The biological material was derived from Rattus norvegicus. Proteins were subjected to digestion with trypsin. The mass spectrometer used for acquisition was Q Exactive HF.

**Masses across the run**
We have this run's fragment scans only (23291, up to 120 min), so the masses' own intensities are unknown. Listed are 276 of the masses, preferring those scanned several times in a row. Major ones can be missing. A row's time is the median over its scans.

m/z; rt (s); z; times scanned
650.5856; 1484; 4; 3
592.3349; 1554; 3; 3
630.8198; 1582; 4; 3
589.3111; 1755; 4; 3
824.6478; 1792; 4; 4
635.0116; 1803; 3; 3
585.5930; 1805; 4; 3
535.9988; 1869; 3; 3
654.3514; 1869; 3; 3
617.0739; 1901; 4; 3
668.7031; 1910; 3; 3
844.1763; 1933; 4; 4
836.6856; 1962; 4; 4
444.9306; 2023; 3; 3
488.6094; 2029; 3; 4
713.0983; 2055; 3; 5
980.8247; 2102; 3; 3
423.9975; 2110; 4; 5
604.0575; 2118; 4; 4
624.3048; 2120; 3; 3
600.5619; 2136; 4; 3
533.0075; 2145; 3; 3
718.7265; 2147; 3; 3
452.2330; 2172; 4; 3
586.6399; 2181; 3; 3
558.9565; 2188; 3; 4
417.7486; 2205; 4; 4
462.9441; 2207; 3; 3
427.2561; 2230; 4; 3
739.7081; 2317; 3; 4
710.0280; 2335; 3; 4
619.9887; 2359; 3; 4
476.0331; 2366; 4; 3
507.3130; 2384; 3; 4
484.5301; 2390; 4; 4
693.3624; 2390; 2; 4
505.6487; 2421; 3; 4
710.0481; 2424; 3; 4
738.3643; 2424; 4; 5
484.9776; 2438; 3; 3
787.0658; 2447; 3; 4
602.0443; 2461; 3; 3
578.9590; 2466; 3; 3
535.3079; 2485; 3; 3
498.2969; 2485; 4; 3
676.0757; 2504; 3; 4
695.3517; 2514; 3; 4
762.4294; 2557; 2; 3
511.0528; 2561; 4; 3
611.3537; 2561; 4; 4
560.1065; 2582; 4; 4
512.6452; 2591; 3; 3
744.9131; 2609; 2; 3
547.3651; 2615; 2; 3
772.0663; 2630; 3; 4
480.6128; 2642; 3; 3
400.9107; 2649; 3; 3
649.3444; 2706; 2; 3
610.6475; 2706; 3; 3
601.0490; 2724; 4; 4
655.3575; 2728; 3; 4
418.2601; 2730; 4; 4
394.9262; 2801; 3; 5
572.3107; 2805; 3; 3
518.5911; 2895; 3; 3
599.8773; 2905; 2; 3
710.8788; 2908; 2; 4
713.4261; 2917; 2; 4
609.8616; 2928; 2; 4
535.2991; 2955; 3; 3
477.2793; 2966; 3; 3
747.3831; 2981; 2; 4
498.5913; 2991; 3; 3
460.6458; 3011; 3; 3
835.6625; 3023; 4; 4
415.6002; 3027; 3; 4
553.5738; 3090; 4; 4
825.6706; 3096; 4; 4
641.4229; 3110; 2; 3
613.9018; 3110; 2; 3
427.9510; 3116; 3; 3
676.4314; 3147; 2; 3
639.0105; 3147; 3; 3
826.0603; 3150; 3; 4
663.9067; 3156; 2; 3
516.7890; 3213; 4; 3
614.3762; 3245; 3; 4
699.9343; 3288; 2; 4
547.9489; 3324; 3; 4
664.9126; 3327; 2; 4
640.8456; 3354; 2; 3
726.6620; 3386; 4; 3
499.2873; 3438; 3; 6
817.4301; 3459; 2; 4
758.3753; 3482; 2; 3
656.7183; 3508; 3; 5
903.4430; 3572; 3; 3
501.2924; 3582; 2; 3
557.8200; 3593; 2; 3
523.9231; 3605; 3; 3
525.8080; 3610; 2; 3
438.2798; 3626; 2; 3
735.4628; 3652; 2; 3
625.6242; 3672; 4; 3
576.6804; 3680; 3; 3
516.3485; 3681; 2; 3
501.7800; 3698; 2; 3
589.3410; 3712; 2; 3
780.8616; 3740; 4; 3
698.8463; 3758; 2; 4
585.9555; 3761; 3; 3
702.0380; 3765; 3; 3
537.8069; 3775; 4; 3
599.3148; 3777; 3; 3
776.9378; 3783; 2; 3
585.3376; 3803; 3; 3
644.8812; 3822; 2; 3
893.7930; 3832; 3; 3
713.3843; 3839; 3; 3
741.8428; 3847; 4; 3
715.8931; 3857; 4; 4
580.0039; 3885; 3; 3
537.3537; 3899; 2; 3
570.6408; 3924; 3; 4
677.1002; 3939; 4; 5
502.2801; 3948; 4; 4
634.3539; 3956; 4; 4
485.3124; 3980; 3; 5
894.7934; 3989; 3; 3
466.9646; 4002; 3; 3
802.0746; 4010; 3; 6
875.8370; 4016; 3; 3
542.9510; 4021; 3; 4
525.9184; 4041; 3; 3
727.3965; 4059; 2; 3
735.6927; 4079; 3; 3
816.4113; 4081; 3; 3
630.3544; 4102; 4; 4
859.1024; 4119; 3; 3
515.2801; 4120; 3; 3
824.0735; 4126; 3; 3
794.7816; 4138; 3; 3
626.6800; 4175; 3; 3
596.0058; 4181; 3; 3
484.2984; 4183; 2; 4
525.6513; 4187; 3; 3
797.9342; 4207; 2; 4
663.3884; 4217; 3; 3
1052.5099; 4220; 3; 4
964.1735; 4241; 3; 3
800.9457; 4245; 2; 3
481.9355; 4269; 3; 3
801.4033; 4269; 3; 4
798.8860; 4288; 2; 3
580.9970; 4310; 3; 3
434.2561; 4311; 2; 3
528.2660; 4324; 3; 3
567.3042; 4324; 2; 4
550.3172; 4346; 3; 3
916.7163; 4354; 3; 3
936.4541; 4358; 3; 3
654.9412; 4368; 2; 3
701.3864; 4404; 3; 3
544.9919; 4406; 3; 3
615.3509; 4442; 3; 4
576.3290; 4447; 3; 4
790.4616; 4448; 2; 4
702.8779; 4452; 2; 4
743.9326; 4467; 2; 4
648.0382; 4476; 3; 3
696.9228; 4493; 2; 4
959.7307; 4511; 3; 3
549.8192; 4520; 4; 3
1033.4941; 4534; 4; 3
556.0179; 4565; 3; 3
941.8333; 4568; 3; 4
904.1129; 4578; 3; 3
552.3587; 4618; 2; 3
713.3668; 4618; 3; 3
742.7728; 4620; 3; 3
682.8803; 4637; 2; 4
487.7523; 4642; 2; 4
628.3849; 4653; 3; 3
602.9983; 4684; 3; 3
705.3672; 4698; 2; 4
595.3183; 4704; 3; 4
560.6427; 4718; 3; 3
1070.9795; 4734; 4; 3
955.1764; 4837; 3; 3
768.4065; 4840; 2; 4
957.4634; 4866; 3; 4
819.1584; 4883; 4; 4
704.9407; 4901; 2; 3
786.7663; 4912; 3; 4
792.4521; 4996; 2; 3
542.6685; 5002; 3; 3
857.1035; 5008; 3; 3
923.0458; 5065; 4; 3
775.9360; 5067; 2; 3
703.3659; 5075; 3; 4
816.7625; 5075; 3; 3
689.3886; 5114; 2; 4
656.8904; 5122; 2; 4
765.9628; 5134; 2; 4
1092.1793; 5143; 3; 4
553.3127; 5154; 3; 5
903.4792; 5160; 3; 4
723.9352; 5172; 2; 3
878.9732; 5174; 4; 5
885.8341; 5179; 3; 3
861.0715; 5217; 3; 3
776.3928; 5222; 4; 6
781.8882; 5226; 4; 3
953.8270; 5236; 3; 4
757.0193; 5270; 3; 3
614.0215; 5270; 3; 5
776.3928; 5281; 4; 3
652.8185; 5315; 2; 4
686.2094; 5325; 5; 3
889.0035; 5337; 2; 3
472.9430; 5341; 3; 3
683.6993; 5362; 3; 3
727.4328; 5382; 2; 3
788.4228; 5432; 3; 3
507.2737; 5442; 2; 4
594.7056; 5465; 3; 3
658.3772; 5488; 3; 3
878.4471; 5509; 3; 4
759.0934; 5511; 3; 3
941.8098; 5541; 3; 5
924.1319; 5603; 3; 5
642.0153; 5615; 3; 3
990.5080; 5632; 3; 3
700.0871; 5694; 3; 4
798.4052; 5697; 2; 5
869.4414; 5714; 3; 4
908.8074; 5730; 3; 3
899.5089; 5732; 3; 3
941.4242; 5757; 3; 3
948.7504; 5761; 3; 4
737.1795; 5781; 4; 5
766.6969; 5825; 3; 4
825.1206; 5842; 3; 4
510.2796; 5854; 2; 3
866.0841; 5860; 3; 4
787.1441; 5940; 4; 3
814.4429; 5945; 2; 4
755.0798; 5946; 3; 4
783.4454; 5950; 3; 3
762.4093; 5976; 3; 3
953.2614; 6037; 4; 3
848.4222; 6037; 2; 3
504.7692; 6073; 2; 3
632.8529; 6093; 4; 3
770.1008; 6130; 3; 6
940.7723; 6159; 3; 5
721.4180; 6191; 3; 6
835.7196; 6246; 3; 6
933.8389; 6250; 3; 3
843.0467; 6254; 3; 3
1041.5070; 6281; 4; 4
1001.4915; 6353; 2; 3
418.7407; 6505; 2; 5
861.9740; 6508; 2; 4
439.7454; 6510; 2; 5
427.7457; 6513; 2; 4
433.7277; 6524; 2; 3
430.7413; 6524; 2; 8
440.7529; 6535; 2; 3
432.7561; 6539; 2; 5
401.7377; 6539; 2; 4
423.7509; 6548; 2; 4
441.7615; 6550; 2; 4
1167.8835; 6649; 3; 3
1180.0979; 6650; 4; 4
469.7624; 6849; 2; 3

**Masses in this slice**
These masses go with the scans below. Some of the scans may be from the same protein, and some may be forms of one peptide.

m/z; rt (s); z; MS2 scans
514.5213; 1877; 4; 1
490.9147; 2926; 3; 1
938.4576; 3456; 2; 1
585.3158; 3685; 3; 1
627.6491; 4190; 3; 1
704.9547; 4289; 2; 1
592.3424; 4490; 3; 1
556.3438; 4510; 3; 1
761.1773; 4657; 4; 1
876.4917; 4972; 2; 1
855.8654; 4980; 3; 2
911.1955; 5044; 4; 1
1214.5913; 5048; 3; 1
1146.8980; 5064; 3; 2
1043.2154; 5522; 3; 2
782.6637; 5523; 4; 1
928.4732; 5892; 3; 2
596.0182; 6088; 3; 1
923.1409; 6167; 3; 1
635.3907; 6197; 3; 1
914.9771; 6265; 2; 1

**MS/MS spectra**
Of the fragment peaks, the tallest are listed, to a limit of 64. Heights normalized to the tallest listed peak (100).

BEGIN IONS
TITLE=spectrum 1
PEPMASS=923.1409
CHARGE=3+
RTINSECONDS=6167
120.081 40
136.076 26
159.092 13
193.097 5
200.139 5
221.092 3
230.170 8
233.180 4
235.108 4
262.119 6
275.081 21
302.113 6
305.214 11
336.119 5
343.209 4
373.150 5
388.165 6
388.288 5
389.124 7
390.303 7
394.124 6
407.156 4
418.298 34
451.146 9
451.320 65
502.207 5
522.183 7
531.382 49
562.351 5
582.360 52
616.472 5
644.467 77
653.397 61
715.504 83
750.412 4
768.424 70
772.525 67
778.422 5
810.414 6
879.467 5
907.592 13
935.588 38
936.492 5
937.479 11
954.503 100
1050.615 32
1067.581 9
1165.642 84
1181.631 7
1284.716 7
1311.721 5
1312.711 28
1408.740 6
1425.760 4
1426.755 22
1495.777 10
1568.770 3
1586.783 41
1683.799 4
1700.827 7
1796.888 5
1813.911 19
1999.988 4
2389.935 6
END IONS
Best hit: [TMTpro]-LLLAGYDDFNC[Carbamidomethyl]NIWDAMK[TMTpro]
Estimated probability: 0.99
Source protein: Guanine nucleotide-binding protein G(I)/G(S)/G(T) subunit beta-2 (Gnb2, P54313)
Explained peaks: y1 = 451.320; y2 = 582.360; y3 = 653.397; y4 = 768.424; y5 = 954.503; y6 = 1067.581; y7 = 1181.631; b1 = 418.298; b2 = 531.382; b3 = 644.467; b4 = 715.504; b5 = 772.525; b6 = 935.588; b7 = 1050.615; b8 = 1165.642; b9 = 1312.711; b10 = 1426.755; b11 = 1586.783; b12 = 1700.827; b13 = 1813.911; b14 = 1999.988; y4-H2O = 750.412; y5-H2O = 936.492; y5-NH3 = 937.479; b10-H2O = 1408.740; b11-H2O = 1568.770; b12-NH3 = 1683.799; b13-NH3 = 1796.888; a1 = 390.303; a3 = 616.472; a6 = 907.592; a9 = 1284.716; int GY-CO = 193.097; int GY = 221.092; int FN = 262.119; int NC[Carbamidomethyl] = 275.081; int WD = 302.113; int GYD = 336.119; int WDA = 373.150; int C[Carbamidomethyl]NI = 388.165; int NC[Carbamidomethyl]N = 389.124; int YDD = 394.124; int AGYD = 407.156; int GYDD = 451.146; int NC[Carbamidomethyl]NI = 502.207; imm F = 120.081; imm Y = 136.076; imm W = 159.092; whole tag = 305.214

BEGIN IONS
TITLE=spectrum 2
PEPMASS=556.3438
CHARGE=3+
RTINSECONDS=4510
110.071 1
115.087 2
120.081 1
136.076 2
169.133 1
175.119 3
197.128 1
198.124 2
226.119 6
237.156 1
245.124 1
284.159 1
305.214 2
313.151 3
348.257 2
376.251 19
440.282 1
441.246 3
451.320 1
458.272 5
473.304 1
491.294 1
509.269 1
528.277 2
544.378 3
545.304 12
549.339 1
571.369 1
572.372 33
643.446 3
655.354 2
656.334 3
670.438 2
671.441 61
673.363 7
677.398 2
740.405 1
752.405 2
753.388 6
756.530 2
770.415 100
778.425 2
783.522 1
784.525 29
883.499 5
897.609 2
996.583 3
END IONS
Best hit: [TMTpro]-APVVLIPQSPVSR
Estimated probability: 0.99
Source protein: Vacuolar protein sorting 13 homolog A (Vps13a, A0A8I5ZVN0)
Explained peaks: y1 = 175.119; y4 = 458.272; y5 = 545.304; y6 = 673.363; y7 = 770.415; y8 = 883.499; y9 = 996.583; b1 = 376.251; b2 = 473.304; b3 = 572.372; b4 = 671.441; b5 = 784.525; b6 = 897.609; y2-NH3 = 245.124; y4-NH3 = 441.246; y5-NH3 = 528.277; y6-H2O = 655.354; y6-NH3 = 656.334; y7-H2O = 752.405; y7-NH3 = 753.388; a1 = 348.257; a3 = 544.378; a4 = 643.446; a5 = 756.530; int PV-CO = 169.133; int PV = 197.128; int PQ-CO = 198.124; int PQ = 226.119; int SPV = 284.159; int PQS = 313.151; int PQSPV = 509.269; whole tag = 305.214

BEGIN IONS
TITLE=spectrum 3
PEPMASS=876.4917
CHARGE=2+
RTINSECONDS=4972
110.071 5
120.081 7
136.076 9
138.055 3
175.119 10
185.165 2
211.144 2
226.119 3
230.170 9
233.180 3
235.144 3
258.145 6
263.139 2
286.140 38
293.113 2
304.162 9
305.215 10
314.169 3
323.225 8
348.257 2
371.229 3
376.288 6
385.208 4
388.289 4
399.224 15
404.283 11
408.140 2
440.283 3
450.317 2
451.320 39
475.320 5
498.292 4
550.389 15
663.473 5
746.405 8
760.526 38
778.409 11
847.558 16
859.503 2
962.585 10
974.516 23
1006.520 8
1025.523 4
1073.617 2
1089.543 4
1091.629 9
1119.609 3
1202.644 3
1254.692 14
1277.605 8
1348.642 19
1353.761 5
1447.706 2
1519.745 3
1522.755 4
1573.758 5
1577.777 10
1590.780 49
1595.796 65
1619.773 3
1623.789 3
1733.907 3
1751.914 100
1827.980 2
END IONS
Best hit: DGLIVYEDSPLVK[TMTpro]
Estimated probability: 0.99
Source protein: von Willebrand factor A domain-containing protein 8 (Vwa8, A0A0G2K3W1)
Explained peaks: y1 = 451.320; y2 = 550.389; y3 = 663.473; y4 = 760.526; y5 = 847.558; y6 = 962.585; y7 = 1091.629; y8 = 1254.692; y9 = 1353.761; b3 = 286.140; b4 = 399.224; b5 = 498.292; y7-H2O = 1073.617; a3 = 258.145; a4 = 371.229; int YED = 408.140; imm Y = 136.076; whole tag = 305.215

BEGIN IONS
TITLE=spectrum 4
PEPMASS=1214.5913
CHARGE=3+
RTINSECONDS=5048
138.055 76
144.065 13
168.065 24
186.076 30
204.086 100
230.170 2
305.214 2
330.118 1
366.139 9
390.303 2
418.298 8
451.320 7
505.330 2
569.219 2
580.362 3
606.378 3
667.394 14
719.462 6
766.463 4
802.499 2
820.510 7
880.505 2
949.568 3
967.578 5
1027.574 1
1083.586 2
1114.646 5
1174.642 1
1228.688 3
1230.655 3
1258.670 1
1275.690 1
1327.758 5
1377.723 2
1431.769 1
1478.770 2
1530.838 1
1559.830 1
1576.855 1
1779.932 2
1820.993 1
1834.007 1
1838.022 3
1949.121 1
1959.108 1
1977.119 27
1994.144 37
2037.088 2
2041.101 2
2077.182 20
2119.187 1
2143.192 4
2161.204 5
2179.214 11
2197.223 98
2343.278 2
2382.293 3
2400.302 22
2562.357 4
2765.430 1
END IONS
Best hit: [TMTpro]-ISTLTFFN[Glycan:HexNAc5Hex3Fuc1]VSEK[TMTpro]
Estimated probability: 0.90
Source protein: Opioid-binding protein/cell adhesion molecule (Opcml, P32736)
Explained peaks: y1 = 451.320; y2 = 580.362; y3 = 667.394; y4 = 766.463; y5 = 880.505; y6 = 1027.574; y7 = 1174.642; y8 = 1275.690; y11 = 1576.855; b1 = 418.298; b2 = 505.330; b3 = 606.378; b4 = 719.462; b5 = 820.510; b6 = 967.578; b7 = 1114.646; b8 = 1228.688; b9 = 1327.758; y8-NH3 = 1258.670; y11-NH3 = 1559.830; b5-H2O = 802.499; b6-H2O = 949.568; a1 = 390.303; oxonium HexNAc fragment = 138.055; oxonium HexNAc fragment = 144.065; oxonium HexNAc-2H2O = 168.065; oxonium HexNAc-H2O = 186.076; oxonium HexNAc = 204.086; oxonium HexHexNAc = 366.139; Y0 = 1994.144; Y1 = 2197.223; Y1+Fuc = 2343.278; Y2 = 2400.302; Y3 = 2562.357; whole tag = 305.214

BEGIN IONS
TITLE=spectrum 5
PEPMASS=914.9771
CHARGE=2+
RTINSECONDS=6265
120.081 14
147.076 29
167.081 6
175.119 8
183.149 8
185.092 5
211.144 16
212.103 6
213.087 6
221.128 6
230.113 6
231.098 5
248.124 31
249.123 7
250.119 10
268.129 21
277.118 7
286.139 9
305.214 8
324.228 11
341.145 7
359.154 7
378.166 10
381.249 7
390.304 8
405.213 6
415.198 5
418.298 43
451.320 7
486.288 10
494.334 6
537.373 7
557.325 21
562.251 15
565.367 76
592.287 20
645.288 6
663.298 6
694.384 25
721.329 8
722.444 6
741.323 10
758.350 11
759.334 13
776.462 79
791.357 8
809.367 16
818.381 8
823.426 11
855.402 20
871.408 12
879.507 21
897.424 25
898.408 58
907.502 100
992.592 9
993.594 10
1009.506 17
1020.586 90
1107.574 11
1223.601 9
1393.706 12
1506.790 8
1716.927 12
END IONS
Best hit: [TMTpro]-LFPNMLPSTFETQ
Estimated probability: 0.99
Source protein: Mitochondrial proton/calcium exchanger protein (Letm1, Q5XIN6)
Explained peaks: y1 = 147.076; y2 = 248.124; y7 = 809.367; b1 = 418.298; b2 = 565.367; b4 = 776.462; b5 = 907.502; b6 = 1020.586; y2-H2O = 230.113; y2-NH3 = 231.098; y3-H2O = 359.154; y7-H2O = 791.357; a1 = 390.304; a2 = 537.373; a5 = 879.507; a6 = 992.592; int PS-H2O = 167.081; int LP-CO = 183.149; int PS = 185.092; int LP = 211.144; int PN = 212.103; int TF-CO = 221.128; int TF = 249.123; int PST-H2O = 268.129; int FE = 277.118; int PST = 286.139; int TFE = 378.166; int PSTFE = 562.251; int PSTFET = 663.298; imm F = 120.081; whole tag = 305.214; a6 iso1 = 993.594

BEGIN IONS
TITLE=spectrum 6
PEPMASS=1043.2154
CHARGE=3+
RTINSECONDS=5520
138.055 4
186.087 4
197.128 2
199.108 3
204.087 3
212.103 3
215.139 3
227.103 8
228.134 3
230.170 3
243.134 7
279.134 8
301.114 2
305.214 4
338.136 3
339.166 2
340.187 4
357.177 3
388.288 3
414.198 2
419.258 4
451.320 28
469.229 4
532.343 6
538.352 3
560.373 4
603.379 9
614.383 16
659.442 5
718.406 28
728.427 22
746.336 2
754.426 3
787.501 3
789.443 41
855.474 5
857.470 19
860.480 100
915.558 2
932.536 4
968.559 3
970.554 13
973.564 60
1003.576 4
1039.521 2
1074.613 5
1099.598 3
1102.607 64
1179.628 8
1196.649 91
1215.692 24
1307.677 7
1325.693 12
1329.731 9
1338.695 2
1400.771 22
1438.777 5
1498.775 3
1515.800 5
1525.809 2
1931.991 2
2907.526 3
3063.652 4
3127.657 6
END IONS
Best hit: [TMTpro]-NLADAAIEINADSSLEPELENYK[TMTpro]
Estimated probability: 0.99
Source protein: von Willebrand factor A domain-containing protein 8 (Vwa8, A0A0G2K3W1)
Explained peaks: y1 = 451.320; y2 = 614.383; y3 = 728.427; y4 = 857.470; y5 = 970.554; y6 = 1099.598; y7 = 1196.649; y8 = 1325.693; y9 = 1438.777; y10 = 1525.809; b1 = 419.258; b2 = 532.343; b3 = 603.379; b4 = 718.406; b5 = 789.443; b6 = 860.480; b7 = 973.564; b8 = 1102.607; b9 = 1215.692; b10 = 1329.731; b11 = 1400.771; b12 = 1515.800; b16 = 1931.991; y7-NH3 = 1179.628; y8-H2O = 1307.677; b12-NH3 = 1498.775; a8 = 1074.613; int NA = 186.087; int EP-CO = 199.108; int IE-CO = 215.139; int EP = 227.103; int IN = 228.134; int IE = 243.134; int NAD = 301.114; int EIN-H2O = 339.166; int LEP = 340.187; int EIN = 357.177; int INAD = 414.198; int LEPE = 469.229; int PELENY = 746.336; whole tag = 305.214

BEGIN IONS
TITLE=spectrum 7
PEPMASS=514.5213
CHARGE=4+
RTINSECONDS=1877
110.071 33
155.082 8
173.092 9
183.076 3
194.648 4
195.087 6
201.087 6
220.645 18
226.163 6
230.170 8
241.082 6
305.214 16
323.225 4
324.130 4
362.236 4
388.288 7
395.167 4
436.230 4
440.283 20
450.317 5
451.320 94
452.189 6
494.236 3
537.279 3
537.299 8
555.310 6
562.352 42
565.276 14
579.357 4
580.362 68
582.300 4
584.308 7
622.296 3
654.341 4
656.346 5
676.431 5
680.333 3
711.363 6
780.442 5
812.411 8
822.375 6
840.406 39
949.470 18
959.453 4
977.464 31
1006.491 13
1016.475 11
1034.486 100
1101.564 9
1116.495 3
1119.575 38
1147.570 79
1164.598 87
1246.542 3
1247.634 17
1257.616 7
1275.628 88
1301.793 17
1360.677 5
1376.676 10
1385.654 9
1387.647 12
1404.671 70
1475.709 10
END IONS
Best hit: [TMTpro]-YDAGEHGLQEAEK[TMTpro]
Estimated probability: 0.99
Source protein: Ubiquitin carboxyl-terminal hydrolase 7 (Usp7, Q4VSI4)
Explained peaks: y1 = 451.320; y1(2+) = 226.163; y2 = 580.362; y4 = 780.442; b3 = 654.341; b4 = 711.363; b5 = 840.406; b6 = 977.464; b7 = 1034.486; b8 = 1147.570; b9 = 1275.628; b10 = 1404.671; b11 = 1475.709; y2-H2O = 562.352; b6-H2O = 959.453; b7-H2O = 1016.475; b9-H2O = 1257.616; b10-NH3 = 1387.647; a1 = 440.283; a2 = 555.310; a5 = 812.411; a6 = 949.470; a7 = 1006.491; a8 = 1119.575; a9 = 1247.634; a10 = 1376.676; int EA-CO = 173.092; int EA-H2O = 183.076; int HG = 195.087; int EA = 201.087; int GEH = 324.130; int AGEH = 395.167; int HGLQ = 436.230; imm H = 110.071; whole tag = 305.214

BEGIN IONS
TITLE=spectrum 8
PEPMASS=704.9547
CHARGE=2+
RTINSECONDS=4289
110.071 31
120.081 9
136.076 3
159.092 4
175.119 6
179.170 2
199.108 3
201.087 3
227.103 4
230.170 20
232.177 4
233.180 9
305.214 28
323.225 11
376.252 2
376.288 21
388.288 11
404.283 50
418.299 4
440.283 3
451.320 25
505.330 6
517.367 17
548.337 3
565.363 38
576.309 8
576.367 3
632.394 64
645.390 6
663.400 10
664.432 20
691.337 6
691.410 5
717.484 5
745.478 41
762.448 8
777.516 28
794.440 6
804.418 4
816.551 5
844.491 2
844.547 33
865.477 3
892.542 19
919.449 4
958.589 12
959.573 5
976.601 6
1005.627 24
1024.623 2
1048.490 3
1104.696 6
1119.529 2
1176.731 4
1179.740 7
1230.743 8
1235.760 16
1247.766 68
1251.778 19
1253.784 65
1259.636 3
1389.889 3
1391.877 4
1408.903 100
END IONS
Best hit: [TMTpro]-VIDLVNK[TMTpro]
Estimated probability: 0.99
Source protein: Mitochondrial proton/calcium exchanger protein (Letm1, Q5XIN6)
Explained peaks: y1 = 451.320; y2 = 565.363; y3 = 664.432; y4 = 777.516; y5 = 892.542; y6 = 1005.627; b1 = 404.283; b2 = 517.367; b3 = 632.394; b4 = 745.478; b5 = 844.547; b6 = 958.589; y2-NH3 = 548.337; a1 = 376.288; a4 = 717.484; a5 = 816.551; precursor = 1408.903; whole tag = 305.214

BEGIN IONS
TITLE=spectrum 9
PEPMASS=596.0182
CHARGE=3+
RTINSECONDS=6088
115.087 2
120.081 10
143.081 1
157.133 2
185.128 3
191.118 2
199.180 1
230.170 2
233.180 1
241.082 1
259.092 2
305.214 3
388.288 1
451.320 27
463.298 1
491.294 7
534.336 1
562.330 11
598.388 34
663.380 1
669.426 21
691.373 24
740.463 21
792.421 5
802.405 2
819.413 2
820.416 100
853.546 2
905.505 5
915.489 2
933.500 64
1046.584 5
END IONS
Best hit: [TMTpro]-WAEELIAAFK[TMTpro]
Estimated probability: 0.99
Source protein: Citramalyl-CoA lyase, mitochondrial (Clybl, Q5I0K3)
Explained peaks: y1 = 451.320; y2 = 598.388; y3 = 669.426; y4 = 740.463; y5 = 853.546; b1 = 491.294; b2 = 562.330; b3 = 691.373; b4 = 820.416; b5 = 933.500; b6 = 1046.584; b4-H2O = 802.405; b5-H2O = 915.489; a1 = 463.298; a2 = 534.336; a3 = 663.380; a4 = 792.421; a5 = 905.505; int AA-CO = 115.087; int AA = 143.081; int IA-CO = 157.133; int IA = 185.128; int EE-H2O = 241.082; int EE = 259.092; imm F = 120.081; whole tag = 305.214

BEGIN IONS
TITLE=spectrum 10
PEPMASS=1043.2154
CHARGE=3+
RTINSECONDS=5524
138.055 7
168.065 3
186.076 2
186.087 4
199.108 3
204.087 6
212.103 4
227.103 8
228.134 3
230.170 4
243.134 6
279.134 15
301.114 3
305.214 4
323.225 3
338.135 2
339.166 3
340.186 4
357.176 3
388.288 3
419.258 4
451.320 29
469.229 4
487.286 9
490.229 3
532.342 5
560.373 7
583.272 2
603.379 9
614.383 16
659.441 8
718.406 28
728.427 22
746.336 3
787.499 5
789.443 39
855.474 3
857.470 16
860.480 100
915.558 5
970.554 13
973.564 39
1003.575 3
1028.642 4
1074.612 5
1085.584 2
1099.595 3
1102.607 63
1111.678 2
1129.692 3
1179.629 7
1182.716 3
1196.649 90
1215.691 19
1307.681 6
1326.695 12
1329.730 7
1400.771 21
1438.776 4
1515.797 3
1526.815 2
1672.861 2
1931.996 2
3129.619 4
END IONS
The same precursor as scan 6 and at about the same time. Shared peaks include scan 6's y1, y2, y3, y4, y5, y6, y7 and y9.
Best hit: [TMTpro]-NLADAAIEINADSSLEPELENYK[TMTpro]
Estimated probability: 0.99
Source protein: von Willebrand factor A domain-containing protein 8 (Vwa8, A0A0G2K3W1)
Explained peaks: y1 = 451.320; y2 = 614.383; y3 = 728.427; y4 = 857.470; y5 = 970.554; y6 = 1099.595; y7 = 1196.649; y9 = 1438.776; b1 = 419.258; b2 = 532.342; b3 = 603.379; b4 = 718.406; b5 = 789.443; b6 = 860.480; b7 = 973.564; b8 = 1102.607; b9 = 1215.691; b10 = 1329.730; b11 = 1400.771; b12 = 1515.797; b16 = 1931.996; y7-NH3 = 1179.629; y8-H2O = 1307.681; b8-NH3 = 1085.584; a8 = 1074.612; int NA = 186.087; int EP-CO = 199.108; int EP = 227.103; int IN = 228.134; int IE = 243.134; int NAD = 301.114; int EIN-H2O = 339.166; int LEP = 340.186; int EIN = 357.176; int LEPE = 469.229; int PELEN = 583.272; int PELENY = 746.336; whole tag = 305.214

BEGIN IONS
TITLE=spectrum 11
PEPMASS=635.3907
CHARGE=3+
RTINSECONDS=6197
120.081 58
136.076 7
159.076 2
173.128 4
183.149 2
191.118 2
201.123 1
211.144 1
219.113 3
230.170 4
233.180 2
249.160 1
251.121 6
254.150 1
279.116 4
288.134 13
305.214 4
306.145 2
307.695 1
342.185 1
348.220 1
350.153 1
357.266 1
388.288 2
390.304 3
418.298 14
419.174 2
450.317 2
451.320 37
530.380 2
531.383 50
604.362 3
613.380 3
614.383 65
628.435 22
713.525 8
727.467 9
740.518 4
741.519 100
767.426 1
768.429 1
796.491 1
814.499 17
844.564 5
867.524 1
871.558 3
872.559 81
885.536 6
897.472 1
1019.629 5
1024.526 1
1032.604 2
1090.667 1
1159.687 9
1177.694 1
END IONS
Best hit: [TMTpro]-ILPIMFASLYK[TMTpro]
Estimated probability: 0.99
Source protein: Serine/threonine-protein phosphatase 2A 56 kDa regulatory subunit (Ppp2r5a, D3ZDI7)
Explained peaks: y1 = 451.320; y2 = 614.383; y2(2+) = 307.695; y3 = 727.467; y4 = 814.499; y5 = 885.536; y6 = 1032.604; b1 = 418.298; b2 = 531.383; b3 = 628.435; b4 = 741.519; b5 = 872.559; b6 = 1019.629; b7 = 1090.667; b8 = 1177.694; y4-H2O = 796.491; y5-H2O = 867.524; b8-H2O = 1159.687; a1 = 390.304; a4 = 713.525; a5 = 844.564; int AS = 159.076; int SL-CO = 173.128; int LP-CO = 183.149; int FA-CO = 191.118; int SL = 201.123; int LP = 211.144; int FA = 219.113; int MF-CO = 251.121; int MF = 279.116; int FAS-H2O = 288.134; int FAS = 306.145; int PIM = 342.185; int MFA = 350.153; imm F = 120.081; imm Y = 136.076; whole tag = 305.214

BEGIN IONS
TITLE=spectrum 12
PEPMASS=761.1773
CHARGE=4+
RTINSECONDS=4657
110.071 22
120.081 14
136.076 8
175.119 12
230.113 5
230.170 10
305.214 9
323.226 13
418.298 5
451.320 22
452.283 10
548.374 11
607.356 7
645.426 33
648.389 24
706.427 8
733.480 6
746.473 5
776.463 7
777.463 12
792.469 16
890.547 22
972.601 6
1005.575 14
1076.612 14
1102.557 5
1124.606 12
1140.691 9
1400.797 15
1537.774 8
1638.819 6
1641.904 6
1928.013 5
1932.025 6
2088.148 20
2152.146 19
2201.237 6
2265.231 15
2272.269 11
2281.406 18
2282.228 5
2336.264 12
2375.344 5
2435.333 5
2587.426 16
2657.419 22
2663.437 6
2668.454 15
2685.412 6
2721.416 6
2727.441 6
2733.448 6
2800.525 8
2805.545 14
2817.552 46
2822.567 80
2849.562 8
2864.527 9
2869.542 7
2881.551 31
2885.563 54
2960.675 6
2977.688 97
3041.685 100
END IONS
Best hit: [TMTpro]-DRPFM[Oxidation]GGQK[TMTpro]PNLADLAVYGVLR
Estimated probability: 0.90
Source protein: Prostaglandin E synthase 2 (Ptges2, D4AE56)
Explained peaks: y1 = 175.119; y5 = 607.356; y6 = 706.427; y7 = 777.463; y8 = 890.547; y9 = 1005.575; y10 = 1076.612; y13 = 1400.797; b9 = 1641.904; b14 = 2152.146; b15 = 2265.231; b16 = 2336.264; b17 = 2435.333; b14-CH4SO = 2088.148; b15-CH4SO = 2201.237; b15-NH3(2+) = 1124.606; b16-CH4SO = 2272.269; b21-H2O = 2849.562; precursor = 3041.685; imm F = 120.081; imm Y = 136.076; whole tag = 305.214

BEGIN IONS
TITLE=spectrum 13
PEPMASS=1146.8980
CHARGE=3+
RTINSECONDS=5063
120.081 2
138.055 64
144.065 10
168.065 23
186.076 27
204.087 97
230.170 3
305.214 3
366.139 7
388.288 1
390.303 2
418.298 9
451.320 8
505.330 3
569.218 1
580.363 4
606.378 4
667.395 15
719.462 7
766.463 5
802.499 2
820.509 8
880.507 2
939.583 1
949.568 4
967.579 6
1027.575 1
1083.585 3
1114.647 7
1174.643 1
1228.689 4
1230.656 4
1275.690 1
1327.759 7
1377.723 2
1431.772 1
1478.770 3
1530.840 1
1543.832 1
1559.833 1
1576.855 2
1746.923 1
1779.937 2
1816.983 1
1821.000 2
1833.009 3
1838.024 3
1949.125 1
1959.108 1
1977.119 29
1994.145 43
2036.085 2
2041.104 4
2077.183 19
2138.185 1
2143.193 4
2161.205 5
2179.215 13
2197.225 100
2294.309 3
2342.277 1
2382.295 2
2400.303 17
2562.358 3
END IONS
Best hit: [TMTpro]-ISTLTFFNVSEK[TMTpro] with an N-glycan of about 1445 Da, composition not settled
Estimated probability: 0.90
Source protein: Opioid-binding protein/cell adhesion molecule (Opcml, P32736)
Explained peaks: y1 = 451.320; y2 = 580.363; y3 = 667.395; y4 = 766.463; y5 = 880.507; y6 = 1027.575; y7 = 1174.643; y8 = 1275.690; y11 = 1576.855; b1 = 418.298; b2 = 505.330; b3 = 606.378; b4 = 719.462; b5 = 820.509; b6 = 967.579; b7 = 1114.647; b8 = 1228.689; b9 = 1327.759; b11 = 1543.832; y11-NH3 = 1559.833; b5-H2O = 802.499; b6-H2O = 949.568; a1 = 390.303; a6 = 939.583; oxonium HexNAc fragment = 138.055; oxonium HexNAc fragment = 144.065; oxonium HexNAc-2H2O = 168.065; oxonium HexNAc-H2O = 186.076; oxonium HexNAc = 204.087; oxonium HexHexNAc = 366.139; Y0 = 1994.145; Y1 = 2197.225; Y2 = 2400.303; Y3 = 2562.358; imm F = 120.081; whole tag = 305.214

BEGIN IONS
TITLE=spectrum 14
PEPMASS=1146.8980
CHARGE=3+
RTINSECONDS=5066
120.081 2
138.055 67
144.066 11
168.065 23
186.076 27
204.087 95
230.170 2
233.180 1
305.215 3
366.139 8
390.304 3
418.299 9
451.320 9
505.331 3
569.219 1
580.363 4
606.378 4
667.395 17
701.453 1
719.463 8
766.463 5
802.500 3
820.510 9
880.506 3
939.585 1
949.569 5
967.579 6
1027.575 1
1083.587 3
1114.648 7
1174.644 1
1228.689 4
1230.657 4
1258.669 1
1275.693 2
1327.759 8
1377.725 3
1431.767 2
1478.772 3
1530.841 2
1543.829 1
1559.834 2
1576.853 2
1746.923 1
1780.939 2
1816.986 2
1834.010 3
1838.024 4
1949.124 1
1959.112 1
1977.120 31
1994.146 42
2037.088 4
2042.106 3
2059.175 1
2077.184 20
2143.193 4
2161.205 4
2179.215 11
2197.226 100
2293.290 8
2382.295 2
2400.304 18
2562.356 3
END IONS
Best hit: [TMTpro]-ISTLTFFNVSEK[TMTpro] carrying about 1445 Da of N-glycan of unsettled composition
Estimated probability: 0.90
Source protein: Opioid-binding protein/cell adhesion molecule (Opcml, P32736)
Explained peaks: y1 = 451.320; y2 = 580.363; y3 = 667.395; y4 = 766.463; y5 = 880.506; y6 = 1027.575; y7 = 1174.644; y8 = 1275.693; y11 = 1576.853; b1 = 418.299; b2 = 505.331; b3 = 606.378; b4 = 719.463; b5 = 820.510; b6 = 967.579; b7 = 1114.648; b8 = 1228.689; b9 = 1327.759; b11 = 1543.829; y8-NH3 = 1258.669; y11-NH3 = 1559.834; b4-H2O = 701.453; b5-H2O = 802.500; b6-H2O = 949.569; a1 = 390.304; a6 = 939.585; oxonium HexNAc fragment = 138.055; oxonium HexNAc fragment = 144.066; oxonium HexNAc-2H2O = 168.065; oxonium HexNAc-H2O = 186.076; oxonium HexNAc = 204.087; oxonium HexHexNAc = 366.139; Y0 = 1994.146; Y1 = 2197.226; Y2 = 2400.304; Y3 = 2562.356; imm F = 120.081; whole tag = 305.215

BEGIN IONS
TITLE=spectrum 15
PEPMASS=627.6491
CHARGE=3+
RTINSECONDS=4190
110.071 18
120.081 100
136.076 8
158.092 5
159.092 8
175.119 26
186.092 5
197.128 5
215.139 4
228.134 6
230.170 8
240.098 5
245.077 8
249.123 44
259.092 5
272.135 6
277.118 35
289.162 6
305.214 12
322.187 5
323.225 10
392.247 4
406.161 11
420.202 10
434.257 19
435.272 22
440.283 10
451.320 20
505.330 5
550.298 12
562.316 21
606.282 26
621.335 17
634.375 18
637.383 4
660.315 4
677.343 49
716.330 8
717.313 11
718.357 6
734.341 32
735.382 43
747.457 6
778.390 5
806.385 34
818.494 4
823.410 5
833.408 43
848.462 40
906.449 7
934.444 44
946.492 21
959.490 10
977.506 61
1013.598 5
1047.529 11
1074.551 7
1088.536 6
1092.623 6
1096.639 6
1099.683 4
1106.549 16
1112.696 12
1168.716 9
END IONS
Best hit: [TMTpro]-EQDEQLVQWMNR selected as M+1
Estimated probability: 0.99
Source protein: E3 ubiquitin-protein ligase HERC2 (Herc2, A0A0G2JUC9)
Explained peaks: y1 = 175.119; y2 = 289.162; y3 = 420.202; y4 = 606.282; y5 = 734.341; y6 = 833.408; y7 = 946.492; y8 = 1074.551; b1 = 434.257; b2 = 562.316; b3 = 677.343; b4 = 806.385; b5 = 934.444; b6 = 1047.529; y1-NH3 = 158.092; y2-NH3 = 272.135; y5-NH3 = 717.313; b3-NH3 = 660.315; a4 = 778.390; a5 = 906.449; imm W = 159.092; whole tag = 305.214

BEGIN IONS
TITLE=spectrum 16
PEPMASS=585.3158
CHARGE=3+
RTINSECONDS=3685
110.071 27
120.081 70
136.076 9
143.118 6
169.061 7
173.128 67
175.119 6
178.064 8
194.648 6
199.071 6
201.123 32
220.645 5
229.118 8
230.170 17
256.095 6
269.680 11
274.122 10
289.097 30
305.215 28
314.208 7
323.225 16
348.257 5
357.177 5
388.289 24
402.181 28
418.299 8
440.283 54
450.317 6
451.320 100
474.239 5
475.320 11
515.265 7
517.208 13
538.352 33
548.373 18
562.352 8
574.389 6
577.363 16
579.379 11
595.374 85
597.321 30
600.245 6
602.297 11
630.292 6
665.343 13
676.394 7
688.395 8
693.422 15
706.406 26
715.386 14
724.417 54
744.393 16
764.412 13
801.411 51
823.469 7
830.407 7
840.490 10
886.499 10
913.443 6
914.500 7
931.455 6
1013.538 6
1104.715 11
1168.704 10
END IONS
Best hit: SIIC[Carbamidomethyl]QIDTVEGSK[TMTpro]
Estimated probability: 0.99
Source protein: Vacuolar protein sorting 13 homolog A (Vps13a, A0A8I5ZVN0)
Explained peaks: y1 = 451.320; y2 = 538.352; y2(2+) = 269.680; y3 = 595.374; y4 = 724.417; b2 = 201.123; b3 = 314.208; b4 = 474.239; b5 = 602.297; b6 = 715.386; b7 = 830.407; b8 = 931.455; y3-H2O = 577.363; y4-H2O = 706.406; b8-H2O = 913.443; a2 = 173.128; int ID = 229.118; int IC[Carbamidomethyl] = 274.122; int C[Carbamidomethyl]Q = 289.097; int QID = 357.177; int IC[Carbamidomethyl]Q = 402.181; int IIC[Carbamidomethyl]Q = 515.265; int C[Carbamidomethyl]QID = 517.208; whole tag = 305.215

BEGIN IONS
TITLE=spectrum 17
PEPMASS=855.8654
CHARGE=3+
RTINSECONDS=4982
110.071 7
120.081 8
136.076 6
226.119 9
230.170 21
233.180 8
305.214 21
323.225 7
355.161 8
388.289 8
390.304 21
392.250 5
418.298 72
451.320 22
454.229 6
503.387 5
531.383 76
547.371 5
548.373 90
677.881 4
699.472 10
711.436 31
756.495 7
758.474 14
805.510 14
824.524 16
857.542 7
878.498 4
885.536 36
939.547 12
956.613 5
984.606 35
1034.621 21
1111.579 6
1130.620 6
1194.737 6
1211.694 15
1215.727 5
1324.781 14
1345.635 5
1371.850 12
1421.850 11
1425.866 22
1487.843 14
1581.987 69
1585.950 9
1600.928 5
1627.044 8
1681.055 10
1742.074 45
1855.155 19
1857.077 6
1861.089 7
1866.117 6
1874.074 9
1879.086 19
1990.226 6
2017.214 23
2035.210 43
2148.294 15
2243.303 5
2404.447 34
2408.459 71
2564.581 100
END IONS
Best hit: [TMTpro]-ILPAGEVPLK[TMTpro]DIYPK[TMTpro]
Estimated probability: 0.99
Source protein: von Willebrand factor A domain-containing protein 8 (Vwa8, A0A0G2K3W1)
Explained peaks: y1 = 451.320; y2 = 548.373; y3 = 711.436; y4 = 824.524; y5 = 939.547; y6 = 1371.850; y8 = 1581.987; y9 = 1681.055; y13 = 2035.210; y14 = 2148.294; b1 = 418.298; b2 = 531.383; b4 = 699.472; b5 = 756.495; b6 = 885.536; b7 = 984.606; b9 = 1194.737; b10 = 1627.044; b11 = 1742.074; b12 = 1855.155; y13-H2O = 2017.214; b10-NH3(2+) = 805.510; a1 = 390.304; a2 = 503.387; a6 = 857.542; a7 = 956.613; int PAG = 226.119; int PAGE = 355.161; int PAGEV = 454.229; int PLK[TMTpro]D = 758.474; int PLK[TMTpro]DIY = 1034.621; imm Y = 136.076; whole tag = 305.214

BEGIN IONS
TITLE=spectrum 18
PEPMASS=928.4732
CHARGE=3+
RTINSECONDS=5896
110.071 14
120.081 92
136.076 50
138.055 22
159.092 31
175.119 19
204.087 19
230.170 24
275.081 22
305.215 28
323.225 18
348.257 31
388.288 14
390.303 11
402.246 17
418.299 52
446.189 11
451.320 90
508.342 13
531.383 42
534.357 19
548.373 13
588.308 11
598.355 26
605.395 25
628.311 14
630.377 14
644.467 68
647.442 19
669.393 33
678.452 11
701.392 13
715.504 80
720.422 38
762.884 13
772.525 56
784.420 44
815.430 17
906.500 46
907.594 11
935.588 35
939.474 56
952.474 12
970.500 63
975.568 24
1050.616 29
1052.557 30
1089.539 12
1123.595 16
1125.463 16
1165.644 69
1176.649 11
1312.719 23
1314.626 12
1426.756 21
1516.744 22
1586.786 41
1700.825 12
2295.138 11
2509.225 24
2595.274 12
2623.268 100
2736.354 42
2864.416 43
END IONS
Relative to scan 1, the neutral mass is about 16.00 Da heavier. The peaks in common include scan 1's b6, b7, b8, b9, b10, b11, b12 and y1. Moved by the same mass: scan 1's y2 to 598.355, y3 to 669.393, y4 to 784.420, y5 to 970.500.
Best hit: [TMTpro]-LLLAGYDDFNC[Carbamidomethyl]NIWDAM[Oxidation]K[TMTpro]
Estimated probability: 0.99
Source protein: Guanine nucleotide-binding protein G(I)/G(S)/G(T) subunit beta-2 (Gnb2, P54313)
Explained peaks: y1 = 451.320; y2 = 598.355; y3 = 669.393; y4 = 784.420; y5 = 970.500; b1 = 418.299; b2 = 531.383; b3 = 644.467; b4 = 715.504; b5 = 772.525; b6 = 935.588; b7 = 1050.616; b8 = 1165.644; b9 = 1312.719; b10 = 1426.756; b11 = 1586.786; b12 = 1700.825; y2-CH4SO = 534.357; y3-CH4SO = 605.395; y4-CH4SO = 720.422; y5-CH4SO = 906.500; a1 = 390.303; a6 = 907.594; int NC[Carbamidomethyl] = 275.081; imm F = 120.081; imm Y = 136.076; imm W = 159.092; whole tag = 305.215

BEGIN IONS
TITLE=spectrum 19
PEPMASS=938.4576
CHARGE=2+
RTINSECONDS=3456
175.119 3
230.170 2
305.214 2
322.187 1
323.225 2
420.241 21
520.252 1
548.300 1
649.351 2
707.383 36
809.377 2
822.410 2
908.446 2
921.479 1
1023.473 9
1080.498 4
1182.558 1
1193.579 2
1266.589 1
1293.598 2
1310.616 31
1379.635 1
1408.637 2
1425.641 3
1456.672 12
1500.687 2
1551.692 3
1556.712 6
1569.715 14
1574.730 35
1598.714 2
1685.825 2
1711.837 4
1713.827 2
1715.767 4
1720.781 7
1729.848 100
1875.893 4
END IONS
Best hit: not identified

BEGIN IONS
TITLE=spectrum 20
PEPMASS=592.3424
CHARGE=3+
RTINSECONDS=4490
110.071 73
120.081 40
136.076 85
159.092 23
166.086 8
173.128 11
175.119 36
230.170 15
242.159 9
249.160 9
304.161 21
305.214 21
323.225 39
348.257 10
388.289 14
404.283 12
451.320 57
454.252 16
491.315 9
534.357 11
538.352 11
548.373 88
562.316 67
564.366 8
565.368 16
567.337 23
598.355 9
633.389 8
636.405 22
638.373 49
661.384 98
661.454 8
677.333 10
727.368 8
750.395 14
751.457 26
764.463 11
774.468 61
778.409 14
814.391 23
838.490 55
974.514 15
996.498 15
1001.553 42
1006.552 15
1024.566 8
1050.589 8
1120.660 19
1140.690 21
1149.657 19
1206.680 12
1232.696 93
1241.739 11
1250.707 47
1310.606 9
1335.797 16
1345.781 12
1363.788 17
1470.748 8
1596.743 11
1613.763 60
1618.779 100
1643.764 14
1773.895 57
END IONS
Best hit: [TMTpro]-GAEVLYSLALAHAR
Estimated probability: 0.99
Source protein: Alpha-mannosidase (Man2a2, A0A0G2JWG1)
Explained peaks: y1 = 175.119; y4 = 454.252; y5 = 567.337; y6 = 638.373; y7 = 751.457; y8 = 838.490; y9 = 1001.553; b3 = 562.316; b4 = 661.384; b5 = 774.468; b7 = 1024.566; y11-H2O(2+) = 598.355; b7-H2O = 1006.552; a4 = 633.389; imm H = 110.071; imm Y = 136.076; whole tag = 305.214

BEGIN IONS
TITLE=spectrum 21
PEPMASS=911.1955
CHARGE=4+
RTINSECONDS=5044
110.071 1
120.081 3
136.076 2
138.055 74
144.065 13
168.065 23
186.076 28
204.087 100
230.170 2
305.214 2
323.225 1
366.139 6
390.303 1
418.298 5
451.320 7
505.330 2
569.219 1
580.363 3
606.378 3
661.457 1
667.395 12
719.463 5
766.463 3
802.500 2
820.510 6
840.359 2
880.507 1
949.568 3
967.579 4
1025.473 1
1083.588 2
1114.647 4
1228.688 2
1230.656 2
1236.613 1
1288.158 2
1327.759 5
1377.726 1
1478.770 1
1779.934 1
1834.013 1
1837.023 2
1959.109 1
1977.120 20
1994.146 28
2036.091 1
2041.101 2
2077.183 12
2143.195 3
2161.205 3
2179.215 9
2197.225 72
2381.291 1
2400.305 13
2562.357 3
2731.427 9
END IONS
Best hit: [TMTpro]-ISTLTFFNVSEK[TMTpro], glycosylated (about 1648 Da of glycan, composition uncertain)
Estimated probability: 0.90
Source protein: Opioid-binding protein/cell adhesion molecule (Opcml, P32736)
Explained peaks: y1 = 451.320; y2 = 580.363; y3 = 667.395; y4 = 766.463; y5 = 880.507; b1 = 418.298; b2 = 505.330; b3 = 606.378; b4 = 719.463; b5 = 820.510; b6 = 967.579; b7 = 1114.647; b8 = 1228.688; b9 = 1327.759; b5-H2O = 802.500; b6-H2O = 949.568; a1 = 390.303; oxonium HexNAc fragment = 138.055; oxonium HexNAc fragment = 144.065; oxonium HexNAc-2H2O = 168.065; oxonium HexNAc-H2O = 186.076; oxonium HexNAc = 204.087; oxonium HexHexNAc = 366.139; Y0 = 1994.146; Y1 = 2197.225; Y2 = 2400.305; Y3 = 2562.357; imm F = 120.081; whole tag = 305.214

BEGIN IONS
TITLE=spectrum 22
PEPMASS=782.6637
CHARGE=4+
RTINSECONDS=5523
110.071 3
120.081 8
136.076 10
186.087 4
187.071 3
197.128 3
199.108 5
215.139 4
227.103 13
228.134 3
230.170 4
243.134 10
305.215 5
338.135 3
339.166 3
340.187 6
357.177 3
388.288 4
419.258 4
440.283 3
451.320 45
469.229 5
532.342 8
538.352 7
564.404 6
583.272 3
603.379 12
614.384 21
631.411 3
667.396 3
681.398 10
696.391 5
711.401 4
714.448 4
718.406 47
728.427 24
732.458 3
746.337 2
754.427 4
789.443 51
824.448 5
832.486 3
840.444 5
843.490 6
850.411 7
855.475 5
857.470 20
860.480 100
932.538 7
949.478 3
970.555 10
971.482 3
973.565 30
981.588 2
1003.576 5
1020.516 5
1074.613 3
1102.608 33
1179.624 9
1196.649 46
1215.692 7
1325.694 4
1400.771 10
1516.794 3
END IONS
Same neutral mass as scan 6, in a different charge state and at about the same time. Shared peaks include scan 6's b11, y1, y2, y3, y4, y5, y7 and y8.
Best hit: [TMTpro]-NLADAAIEINADSSLEPELENYK[TMTpro]
Estimated probability: 0.99
Source protein: von Willebrand factor A domain-containing protein 8 (Vwa8, A0A0G2K3W1)
Explained peaks: y1 = 451.320; y2 = 614.384; y3 = 728.427; y4 = 857.470; y5 = 970.555; y7 = 1196.649; y8 = 1325.694; b1 = 419.258; b2 = 532.342; b3 = 603.379; b4 = 718.406; b5 = 789.443; b6 = 860.480; b7 = 973.565; b8 = 1102.608; b9 = 1215.692; b11 = 1400.771; y3-NH3 = 711.401; y4-NH3 = 840.444; y7-NH3 = 1179.624; a6 = 832.486; a8 = 1074.613; int NA = 186.087; int AD = 187.071; int EP-CO = 199.108; int IE-CO = 215.139; int EP = 227.103; int IN = 228.134; int IE = 243.134; int EIN-H2O = 339.166; int LEP = 340.187; int EIN = 357.177; int LEPE = 469.229; int PELEN = 583.272; int PELENY = 746.337; imm Y = 136.076; whole tag = 305.215

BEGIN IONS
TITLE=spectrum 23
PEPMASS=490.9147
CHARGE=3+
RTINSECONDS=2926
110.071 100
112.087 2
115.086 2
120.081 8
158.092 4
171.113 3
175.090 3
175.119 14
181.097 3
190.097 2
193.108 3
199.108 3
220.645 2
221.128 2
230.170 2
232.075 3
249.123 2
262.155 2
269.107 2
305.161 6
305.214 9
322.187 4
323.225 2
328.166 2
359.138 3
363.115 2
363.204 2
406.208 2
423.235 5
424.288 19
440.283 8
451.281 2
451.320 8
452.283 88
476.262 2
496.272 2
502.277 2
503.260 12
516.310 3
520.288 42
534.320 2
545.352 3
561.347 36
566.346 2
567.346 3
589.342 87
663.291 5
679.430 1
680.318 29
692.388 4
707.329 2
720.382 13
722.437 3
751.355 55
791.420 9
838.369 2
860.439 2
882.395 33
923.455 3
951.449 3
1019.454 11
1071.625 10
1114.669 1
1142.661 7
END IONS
Best hit: [TMTpro]-FHMAC[Carbamidomethyl]PTFR
Estimated probability: 0.99
Source protein: F-box only protein 3 (Fbxo3, D4ABP9)
Explained peaks: y1 = 175.119; y2 = 322.187; y3 = 423.235; y4 = 520.288; y5 = 680.318; y6 = 751.355; y7 = 882.395; y8 = 1019.454; b1 = 452.283; b2 = 589.342; b3 = 720.382; b4 = 791.420; b5 = 951.449; y1-NH3 = 158.092; y2-NH3 = 305.161; y3-NH3 = 406.208; y4-H2O = 502.277; y4-NH3 = 503.260; y5-NH3 = 663.291; a1 = 424.288; a2 = 561.347; a3 = 692.388; a5 = 923.455; int PT-CO = 171.113; int PT-H2O = 181.097; int PT = 199.108; int TF-CO = 221.128; int AC[Carbamidomethyl] = 232.075; int TF = 249.123; int HM = 269.107; int C[Carbamidomethyl]PT = 359.138; int MAC[Carbamidomethyl] = 363.115; imm H = 110.071; imm R-NH3 = 112.087; imm F = 120.081; whole tag = 305.214

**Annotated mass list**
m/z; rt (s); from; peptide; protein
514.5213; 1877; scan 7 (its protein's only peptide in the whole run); [TMTpro]-YDAGEHGLQEAEK[TMTpro]; Usp7 (rests on one peptide)
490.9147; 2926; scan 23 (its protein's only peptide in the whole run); [TMTpro]-FHMAC[Carbamidomethyl]PTFR; Fbxo3 (rests on one peptide)
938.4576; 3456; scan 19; not assigned; -
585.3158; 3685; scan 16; SIIC[Carbamidomethyl]QIDTVEGSK[TMTpro]; Vps13a
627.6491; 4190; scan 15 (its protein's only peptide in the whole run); [TMTpro]-EQDEQLVQWMNR selected as M+1; Herc2 (rests on one peptide)
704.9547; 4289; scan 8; [TMTpro]-VIDLVNK[TMTpro]; Letm1
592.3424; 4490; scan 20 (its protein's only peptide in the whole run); [TMTpro]-GAEVLYSLALAHAR; Man2a2 (rests on one peptide)
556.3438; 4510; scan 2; [TMTpro]-APVVLIPQSPVSR; Vps13a
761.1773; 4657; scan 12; [TMTpro]-DRPFM[Oxidation]GGQK[TMTpro]PNLADLAVYGVLR; Ptges2
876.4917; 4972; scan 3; DGLIVYEDSPLVK[TMTpro]; Vwa8
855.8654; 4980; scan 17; [TMTpro]-ILPAGEVPLK[TMTpro]DIYPK[TMTpro]; Vwa8
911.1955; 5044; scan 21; [TMTpro]-ISTLTFFNVSEK[TMTpro] carrying about 1648 Da of N-glycan of unsettled composition; Opcml
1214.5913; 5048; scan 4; [TMTpro]-ISTLTFFN[Glycan:HexNAc5Hex3Fuc1]VSEK[TMTpro]; Opcml
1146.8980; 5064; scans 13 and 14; [TMTpro]-ISTLTFFNVSEK[TMTpro] plus an N-glycan near 1445 Da; its composition is open; Opcml
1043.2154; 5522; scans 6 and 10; [TMTpro]-NLADAAIEINADSSLEPELENYK[TMTpro]; Vwa8
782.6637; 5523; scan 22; [TMTpro]-NLADAAIEINADSSLEPELENYK[TMTpro]; Vwa8
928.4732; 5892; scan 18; [TMTpro]-LLLAGYDDFNC[Carbamidomethyl]NIWDAM[Oxidation]K[TMTpro]; Gnb2
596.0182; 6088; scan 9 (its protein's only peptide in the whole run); [TMTpro]-WAEELIAAFK[TMTpro]; Clybl (rests on one peptide)
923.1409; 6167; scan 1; [TMTpro]-LLLAGYDDFNC[Carbamidomethyl]NIWDAMK[TMTpro]; Gnb2
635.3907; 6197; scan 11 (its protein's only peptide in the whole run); [TMTpro]-ILPIMFASLYK[TMTpro]; Ppp2r5a (rests on one peptide)
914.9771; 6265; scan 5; [TMTpro]-LFPNMLPSTFETQ; Letm1

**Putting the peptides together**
- Scans 2 and 16: 2 peptides of Vacuolar protein sorting 13 homolog A (Vps13a, A0A8I5ZVN0). These scans cover residues 1211-1223 and 1969-1981 of its 3456 residues.
- Scans 3, 6, 10, 17 and 22: 3 peptides of von Willebrand factor A domain-containing protein 8 (Vwa8, A0A0G2K3W1). These scans cover residues 700-722, 823-835 and 1427-1441 of its 1905 residues.
- Scans 5 and 8: 2 peptides of Mitochondrial proton/calcium exchanger protein (Letm1, Q5XIN6). These scans cover residues 230-242 and 691-697 of its 739 residues.